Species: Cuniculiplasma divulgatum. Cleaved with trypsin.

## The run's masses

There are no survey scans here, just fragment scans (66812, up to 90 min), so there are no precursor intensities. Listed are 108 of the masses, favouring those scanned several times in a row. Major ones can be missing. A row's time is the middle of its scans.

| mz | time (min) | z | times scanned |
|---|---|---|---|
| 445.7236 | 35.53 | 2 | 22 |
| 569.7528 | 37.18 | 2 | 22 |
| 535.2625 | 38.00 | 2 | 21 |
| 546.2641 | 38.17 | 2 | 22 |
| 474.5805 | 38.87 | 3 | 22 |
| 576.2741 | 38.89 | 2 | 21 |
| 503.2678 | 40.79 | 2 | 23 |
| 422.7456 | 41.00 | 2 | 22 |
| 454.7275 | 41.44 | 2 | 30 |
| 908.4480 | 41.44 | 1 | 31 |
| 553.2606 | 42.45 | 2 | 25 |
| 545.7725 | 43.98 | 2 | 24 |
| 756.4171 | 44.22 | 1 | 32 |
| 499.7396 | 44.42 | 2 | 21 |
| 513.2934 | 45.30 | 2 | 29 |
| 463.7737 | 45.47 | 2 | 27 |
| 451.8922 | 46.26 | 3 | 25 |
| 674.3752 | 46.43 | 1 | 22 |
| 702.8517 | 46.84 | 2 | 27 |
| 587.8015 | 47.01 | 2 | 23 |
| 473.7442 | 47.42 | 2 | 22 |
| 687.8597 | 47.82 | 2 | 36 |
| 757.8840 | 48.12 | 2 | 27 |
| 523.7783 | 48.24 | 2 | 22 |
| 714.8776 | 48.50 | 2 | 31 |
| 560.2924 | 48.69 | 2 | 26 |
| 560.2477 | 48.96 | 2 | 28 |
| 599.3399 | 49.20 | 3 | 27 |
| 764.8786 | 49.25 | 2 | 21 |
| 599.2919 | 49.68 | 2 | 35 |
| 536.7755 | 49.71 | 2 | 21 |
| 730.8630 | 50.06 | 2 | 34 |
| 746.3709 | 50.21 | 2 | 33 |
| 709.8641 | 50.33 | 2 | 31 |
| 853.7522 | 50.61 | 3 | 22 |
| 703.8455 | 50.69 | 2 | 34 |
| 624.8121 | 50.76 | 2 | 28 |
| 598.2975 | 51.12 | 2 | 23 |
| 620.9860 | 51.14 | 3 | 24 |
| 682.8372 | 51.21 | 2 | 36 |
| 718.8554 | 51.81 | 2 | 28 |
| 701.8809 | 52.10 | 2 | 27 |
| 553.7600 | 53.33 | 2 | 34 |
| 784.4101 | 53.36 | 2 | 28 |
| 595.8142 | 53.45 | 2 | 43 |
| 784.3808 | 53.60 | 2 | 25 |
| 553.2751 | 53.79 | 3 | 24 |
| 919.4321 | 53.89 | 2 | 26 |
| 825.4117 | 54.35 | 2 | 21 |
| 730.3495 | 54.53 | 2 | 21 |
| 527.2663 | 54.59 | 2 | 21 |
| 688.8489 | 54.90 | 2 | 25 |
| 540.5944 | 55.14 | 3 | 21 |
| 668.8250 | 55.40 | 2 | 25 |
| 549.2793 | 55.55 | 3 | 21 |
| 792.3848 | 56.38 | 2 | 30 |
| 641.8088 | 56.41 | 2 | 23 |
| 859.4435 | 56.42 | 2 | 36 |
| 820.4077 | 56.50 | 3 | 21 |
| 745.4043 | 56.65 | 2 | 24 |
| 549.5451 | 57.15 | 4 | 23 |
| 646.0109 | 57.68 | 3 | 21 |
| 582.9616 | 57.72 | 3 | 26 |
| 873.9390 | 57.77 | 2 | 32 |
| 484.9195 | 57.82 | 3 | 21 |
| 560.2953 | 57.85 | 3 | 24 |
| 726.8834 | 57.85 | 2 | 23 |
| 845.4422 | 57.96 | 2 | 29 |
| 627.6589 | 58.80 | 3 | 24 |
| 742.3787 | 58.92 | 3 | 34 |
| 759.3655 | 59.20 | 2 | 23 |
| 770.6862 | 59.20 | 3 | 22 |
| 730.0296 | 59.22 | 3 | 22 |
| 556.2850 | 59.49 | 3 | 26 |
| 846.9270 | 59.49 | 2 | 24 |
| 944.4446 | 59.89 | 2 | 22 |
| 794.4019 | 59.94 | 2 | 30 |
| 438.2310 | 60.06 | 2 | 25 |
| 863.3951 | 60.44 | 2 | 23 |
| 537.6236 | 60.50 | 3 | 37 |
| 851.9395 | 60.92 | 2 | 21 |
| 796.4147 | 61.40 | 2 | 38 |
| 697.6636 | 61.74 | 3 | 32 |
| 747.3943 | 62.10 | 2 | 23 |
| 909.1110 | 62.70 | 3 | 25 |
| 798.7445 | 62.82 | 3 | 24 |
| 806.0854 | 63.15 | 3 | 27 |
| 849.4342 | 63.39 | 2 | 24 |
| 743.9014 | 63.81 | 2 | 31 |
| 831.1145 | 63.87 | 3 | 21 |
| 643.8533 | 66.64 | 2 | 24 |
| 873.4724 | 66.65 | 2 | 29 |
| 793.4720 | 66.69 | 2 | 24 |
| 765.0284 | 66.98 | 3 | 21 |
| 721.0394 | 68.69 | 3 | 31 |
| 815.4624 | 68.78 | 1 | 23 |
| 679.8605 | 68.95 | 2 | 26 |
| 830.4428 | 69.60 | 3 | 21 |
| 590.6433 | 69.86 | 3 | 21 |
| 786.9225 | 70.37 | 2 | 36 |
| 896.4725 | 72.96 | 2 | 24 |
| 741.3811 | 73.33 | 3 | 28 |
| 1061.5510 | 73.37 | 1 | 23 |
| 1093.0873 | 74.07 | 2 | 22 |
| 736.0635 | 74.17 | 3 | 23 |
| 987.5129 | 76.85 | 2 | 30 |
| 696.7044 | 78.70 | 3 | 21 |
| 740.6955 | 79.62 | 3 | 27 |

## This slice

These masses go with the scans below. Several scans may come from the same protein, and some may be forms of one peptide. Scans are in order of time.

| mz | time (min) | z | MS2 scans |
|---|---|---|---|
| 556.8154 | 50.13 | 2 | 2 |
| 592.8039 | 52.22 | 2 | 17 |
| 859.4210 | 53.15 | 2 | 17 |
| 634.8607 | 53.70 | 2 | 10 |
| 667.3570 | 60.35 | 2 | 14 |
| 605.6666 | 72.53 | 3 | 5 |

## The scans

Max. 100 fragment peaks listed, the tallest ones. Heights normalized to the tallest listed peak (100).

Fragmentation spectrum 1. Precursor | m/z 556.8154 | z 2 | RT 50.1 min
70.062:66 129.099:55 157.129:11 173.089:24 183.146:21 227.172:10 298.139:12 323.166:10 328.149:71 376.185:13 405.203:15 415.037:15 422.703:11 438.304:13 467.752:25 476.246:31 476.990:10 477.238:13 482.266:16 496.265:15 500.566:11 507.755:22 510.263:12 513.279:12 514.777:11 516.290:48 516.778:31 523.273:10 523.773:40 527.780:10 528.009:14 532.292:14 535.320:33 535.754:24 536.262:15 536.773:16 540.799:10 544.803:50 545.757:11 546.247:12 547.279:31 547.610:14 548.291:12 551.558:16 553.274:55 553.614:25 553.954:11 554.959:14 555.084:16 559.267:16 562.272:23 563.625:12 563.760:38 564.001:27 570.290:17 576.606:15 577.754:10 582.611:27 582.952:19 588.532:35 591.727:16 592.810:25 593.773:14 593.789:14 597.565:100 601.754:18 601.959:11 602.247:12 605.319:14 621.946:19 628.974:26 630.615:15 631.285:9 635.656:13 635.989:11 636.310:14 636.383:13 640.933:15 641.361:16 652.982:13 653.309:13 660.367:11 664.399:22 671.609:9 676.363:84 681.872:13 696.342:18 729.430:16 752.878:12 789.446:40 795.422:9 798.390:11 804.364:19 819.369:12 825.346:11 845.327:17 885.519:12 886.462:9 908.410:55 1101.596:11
Proposed sequence: KEKLPDPASK (low, 45%)
Peak assignments: -

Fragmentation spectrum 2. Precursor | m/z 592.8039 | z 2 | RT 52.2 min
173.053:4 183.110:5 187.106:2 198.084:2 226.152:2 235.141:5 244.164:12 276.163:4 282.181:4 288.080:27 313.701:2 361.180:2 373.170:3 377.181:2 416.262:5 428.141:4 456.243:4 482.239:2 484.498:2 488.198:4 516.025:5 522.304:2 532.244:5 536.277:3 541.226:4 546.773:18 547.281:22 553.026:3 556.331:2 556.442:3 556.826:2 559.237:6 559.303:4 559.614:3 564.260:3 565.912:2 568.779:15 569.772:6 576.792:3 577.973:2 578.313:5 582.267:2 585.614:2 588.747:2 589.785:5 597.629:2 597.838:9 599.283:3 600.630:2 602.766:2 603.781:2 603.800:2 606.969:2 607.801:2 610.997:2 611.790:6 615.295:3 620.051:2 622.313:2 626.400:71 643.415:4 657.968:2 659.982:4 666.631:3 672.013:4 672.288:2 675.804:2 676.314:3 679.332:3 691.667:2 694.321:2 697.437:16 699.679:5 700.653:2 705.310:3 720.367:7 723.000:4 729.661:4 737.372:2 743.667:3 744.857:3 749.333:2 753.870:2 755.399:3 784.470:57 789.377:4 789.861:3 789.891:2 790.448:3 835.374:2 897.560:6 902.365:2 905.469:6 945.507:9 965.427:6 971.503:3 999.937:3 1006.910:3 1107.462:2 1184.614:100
Proposed sequence: no peptide assigned

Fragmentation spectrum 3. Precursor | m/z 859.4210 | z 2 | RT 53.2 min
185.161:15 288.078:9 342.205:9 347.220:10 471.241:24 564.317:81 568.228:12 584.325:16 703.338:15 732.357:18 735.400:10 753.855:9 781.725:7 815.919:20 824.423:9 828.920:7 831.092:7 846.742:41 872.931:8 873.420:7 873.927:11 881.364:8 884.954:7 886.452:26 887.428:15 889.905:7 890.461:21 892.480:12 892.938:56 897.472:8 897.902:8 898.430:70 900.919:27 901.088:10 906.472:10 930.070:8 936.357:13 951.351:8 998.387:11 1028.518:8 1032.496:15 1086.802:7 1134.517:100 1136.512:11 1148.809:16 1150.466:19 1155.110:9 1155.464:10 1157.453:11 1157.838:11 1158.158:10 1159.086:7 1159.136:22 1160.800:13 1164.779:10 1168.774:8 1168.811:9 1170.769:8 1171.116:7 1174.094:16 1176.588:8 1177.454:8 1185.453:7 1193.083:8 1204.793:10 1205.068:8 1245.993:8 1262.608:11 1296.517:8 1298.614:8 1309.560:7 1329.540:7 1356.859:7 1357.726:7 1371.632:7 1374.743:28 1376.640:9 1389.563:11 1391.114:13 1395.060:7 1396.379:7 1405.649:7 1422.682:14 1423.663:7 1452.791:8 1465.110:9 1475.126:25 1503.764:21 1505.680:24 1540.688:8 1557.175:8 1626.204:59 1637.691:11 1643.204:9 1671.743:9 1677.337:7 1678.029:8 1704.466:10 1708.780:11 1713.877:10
Proposed sequence: VIEELGEDEEDITVK (fairly high, 90%)
Peak assignments: b3 = 342.205 | b4 = 471.241 | b5 = 584.325 | y10 = 1134.517 | b12 = 1371.632 | y12 = 1376.640 | y13 = 1505.680

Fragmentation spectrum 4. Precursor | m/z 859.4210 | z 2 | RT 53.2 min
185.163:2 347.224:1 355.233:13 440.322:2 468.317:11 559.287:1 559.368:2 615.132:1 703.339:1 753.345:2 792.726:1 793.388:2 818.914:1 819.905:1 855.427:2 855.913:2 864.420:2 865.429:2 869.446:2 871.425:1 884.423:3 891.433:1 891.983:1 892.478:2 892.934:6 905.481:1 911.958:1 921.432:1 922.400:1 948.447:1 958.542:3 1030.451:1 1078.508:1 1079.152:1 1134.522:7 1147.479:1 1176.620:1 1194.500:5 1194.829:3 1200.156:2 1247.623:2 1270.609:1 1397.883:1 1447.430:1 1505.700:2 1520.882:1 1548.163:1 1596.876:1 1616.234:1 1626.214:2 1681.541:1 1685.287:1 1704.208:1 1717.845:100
Proposed sequence: VIEELGEDEEDITVK (fairly high, 90%)
Peak assignments: a2 = 185.163 | y3 = 347.224 | y13 2+ = 753.345 | y8 = 948.447 | y10 = 1134.522 | y11 = 1247.623 | y13 = 1505.700 | p = 1717.845

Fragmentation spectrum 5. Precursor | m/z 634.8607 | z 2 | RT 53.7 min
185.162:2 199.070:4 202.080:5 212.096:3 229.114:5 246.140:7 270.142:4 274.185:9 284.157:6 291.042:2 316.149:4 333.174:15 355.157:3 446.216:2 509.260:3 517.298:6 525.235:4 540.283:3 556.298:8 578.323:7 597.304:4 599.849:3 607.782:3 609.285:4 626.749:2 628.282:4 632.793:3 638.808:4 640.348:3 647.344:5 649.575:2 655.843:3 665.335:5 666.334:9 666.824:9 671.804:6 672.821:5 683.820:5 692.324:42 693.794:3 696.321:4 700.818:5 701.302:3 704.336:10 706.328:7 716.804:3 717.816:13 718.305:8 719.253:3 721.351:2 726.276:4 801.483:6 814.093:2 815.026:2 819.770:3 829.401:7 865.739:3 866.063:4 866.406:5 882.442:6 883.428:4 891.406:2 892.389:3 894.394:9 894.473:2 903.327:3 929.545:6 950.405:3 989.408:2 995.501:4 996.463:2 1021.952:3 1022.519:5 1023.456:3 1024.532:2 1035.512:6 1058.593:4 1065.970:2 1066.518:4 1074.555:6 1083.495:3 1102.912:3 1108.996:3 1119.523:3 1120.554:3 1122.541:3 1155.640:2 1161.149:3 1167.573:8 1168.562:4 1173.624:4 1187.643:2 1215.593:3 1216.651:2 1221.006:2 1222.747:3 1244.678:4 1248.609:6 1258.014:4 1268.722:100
Proposed sequence: IPEQSIIVDVR (fairly high, 90%)
Peak assignments: y2 = 274.185 | y10 2+ = 578.323 | y7 = 801.483 | y8 = 929.545 | y9 = 1058.593 | y10 = 1155.640 | p = 1268.722

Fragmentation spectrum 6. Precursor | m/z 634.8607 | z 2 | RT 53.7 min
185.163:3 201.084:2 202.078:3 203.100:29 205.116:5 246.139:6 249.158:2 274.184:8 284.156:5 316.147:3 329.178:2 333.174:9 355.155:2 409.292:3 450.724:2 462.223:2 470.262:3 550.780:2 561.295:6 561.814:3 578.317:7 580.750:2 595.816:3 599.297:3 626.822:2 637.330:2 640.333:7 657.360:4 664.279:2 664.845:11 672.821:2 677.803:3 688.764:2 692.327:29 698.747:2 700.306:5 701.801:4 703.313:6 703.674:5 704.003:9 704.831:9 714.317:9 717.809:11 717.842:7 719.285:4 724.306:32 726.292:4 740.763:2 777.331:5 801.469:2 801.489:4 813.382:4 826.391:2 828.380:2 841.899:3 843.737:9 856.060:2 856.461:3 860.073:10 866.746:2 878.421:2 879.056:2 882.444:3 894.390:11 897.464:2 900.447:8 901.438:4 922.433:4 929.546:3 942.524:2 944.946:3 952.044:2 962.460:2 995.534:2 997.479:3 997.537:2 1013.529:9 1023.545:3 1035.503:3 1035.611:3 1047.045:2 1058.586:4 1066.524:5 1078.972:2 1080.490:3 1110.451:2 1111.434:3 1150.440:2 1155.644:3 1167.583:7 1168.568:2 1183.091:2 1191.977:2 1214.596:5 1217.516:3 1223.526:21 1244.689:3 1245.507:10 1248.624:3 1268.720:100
Same precursor as scan 5 and at about the same time. The peaks in common include scan 5's y2, y7, y8, y9, y10 and y10 2+.
Proposed sequence: IPEQSIIVDVR (fairly high, 90%)
Peak assignments: y2 = 274.184 | y10 2+ = 578.317 | y7 = 801.489 | y8 = 929.546 | b9 = 995.534 | y9 = 1058.586 | y10 = 1155.644 | p = 1268.720

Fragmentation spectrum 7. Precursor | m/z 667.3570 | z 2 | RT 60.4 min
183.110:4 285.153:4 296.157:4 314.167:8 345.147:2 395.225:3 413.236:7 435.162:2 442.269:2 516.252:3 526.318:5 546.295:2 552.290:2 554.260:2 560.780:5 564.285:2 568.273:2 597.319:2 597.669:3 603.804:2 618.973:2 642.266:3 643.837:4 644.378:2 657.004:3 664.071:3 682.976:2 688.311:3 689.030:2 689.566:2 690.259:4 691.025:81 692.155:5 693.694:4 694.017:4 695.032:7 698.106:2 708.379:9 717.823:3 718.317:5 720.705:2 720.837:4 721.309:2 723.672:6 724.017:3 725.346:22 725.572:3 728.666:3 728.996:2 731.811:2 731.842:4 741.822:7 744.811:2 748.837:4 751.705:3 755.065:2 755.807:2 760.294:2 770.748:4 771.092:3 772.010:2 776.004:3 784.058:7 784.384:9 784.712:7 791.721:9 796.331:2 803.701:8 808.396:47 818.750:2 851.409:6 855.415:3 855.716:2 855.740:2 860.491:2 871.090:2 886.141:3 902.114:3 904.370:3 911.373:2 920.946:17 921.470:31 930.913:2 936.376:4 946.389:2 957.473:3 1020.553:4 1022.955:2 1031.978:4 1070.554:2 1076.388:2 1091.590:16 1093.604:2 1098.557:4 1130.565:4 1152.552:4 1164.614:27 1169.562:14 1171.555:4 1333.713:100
Proposed sequence: EIAVIGNFVESR (fairly high, 90%)
Peak assignments: b3-H2O = 296.157 | b3 = 314.167 | b4-H2O = 395.225 | b4 = 413.236 | b5 = 526.318 | y10 2+ = 546.295 | y7 = 808.396 | y8 = 921.470 | y9 = 1020.553 | y10 = 1091.590 | p = 1333.713

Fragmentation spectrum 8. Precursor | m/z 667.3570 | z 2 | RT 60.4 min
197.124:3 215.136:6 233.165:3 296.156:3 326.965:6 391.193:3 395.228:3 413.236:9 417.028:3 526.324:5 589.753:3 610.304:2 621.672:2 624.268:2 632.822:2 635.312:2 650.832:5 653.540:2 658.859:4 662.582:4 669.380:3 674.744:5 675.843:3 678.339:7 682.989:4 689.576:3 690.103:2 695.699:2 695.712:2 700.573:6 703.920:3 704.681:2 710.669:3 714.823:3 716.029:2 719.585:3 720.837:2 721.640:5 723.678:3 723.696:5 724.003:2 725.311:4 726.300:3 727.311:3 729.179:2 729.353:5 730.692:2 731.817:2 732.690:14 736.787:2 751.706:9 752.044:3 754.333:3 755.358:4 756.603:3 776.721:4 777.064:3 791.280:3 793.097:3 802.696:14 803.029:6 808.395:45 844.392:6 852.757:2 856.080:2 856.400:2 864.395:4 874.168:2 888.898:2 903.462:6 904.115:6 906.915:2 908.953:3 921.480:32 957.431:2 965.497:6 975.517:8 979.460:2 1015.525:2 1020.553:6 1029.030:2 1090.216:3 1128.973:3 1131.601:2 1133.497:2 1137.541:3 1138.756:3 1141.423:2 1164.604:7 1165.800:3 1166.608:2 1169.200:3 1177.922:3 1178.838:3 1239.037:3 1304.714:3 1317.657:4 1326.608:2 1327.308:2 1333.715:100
Same precursor as scan 7 and at about the same time. Recurring here: that scan's b4, b5, y7, y8 and y9.
Proposed sequence: EIAVIGNFVESR (fairly high, 90%)
Peak assignments: a2 = 215.136 | y3 = 391.193 | b4-H2O = 395.228 | b4 = 413.236 | b5 = 526.324 | y7 = 808.395 | y8-H2O = 903.462 | y8 = 921.480 | y9 = 1020.553 | p = 1333.715

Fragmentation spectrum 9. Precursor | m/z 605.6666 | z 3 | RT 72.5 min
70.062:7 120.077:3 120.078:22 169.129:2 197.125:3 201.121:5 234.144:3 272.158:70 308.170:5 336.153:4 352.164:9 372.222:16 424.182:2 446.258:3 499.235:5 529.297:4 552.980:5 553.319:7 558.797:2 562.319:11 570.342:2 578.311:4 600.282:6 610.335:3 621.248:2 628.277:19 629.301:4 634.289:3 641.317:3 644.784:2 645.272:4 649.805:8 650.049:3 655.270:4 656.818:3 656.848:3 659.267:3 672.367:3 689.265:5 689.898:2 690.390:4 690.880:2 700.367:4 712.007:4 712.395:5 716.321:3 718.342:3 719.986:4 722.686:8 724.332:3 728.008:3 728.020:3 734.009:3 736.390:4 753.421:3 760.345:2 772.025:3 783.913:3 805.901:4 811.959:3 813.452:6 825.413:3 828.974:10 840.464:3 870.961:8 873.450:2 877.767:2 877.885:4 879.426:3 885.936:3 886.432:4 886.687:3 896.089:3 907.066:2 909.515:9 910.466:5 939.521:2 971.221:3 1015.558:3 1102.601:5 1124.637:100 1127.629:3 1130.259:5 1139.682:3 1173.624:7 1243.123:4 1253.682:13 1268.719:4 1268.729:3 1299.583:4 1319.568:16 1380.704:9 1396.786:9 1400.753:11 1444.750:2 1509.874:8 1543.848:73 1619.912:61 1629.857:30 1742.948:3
Proposed sequence: no peptide assigned

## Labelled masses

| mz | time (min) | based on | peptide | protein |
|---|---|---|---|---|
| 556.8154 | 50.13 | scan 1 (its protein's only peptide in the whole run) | KEKLPDPASK (only a guess) | Malto-oligosyltrehalose trehalohydrolase (A0A1R4A6K1), if the peptide is right (rests on one peptide) |
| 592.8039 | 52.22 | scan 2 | unknown | - |
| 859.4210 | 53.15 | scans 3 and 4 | VIEELGEDEEDITVK | Carbon-nitrogen hydrolase (A0A1N5VV80) |
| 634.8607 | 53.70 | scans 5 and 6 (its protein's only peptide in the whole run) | IPEQSIIVDVR | thiI (rests on one peptide) |
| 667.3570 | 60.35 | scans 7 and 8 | EIAVIGNFVESR | Carbon-nitrogen hydrolase (A0A1N5VV80) |
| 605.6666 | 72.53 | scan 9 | unknown | - |

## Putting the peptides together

- Scans 3, 4, 7 and 8: 2 peptides of Carbon-nitrogen hydrolase (CSP5_1532, A0A1N5VV80). These scans cover residues 76-87 and 223-237 of its 266 residues.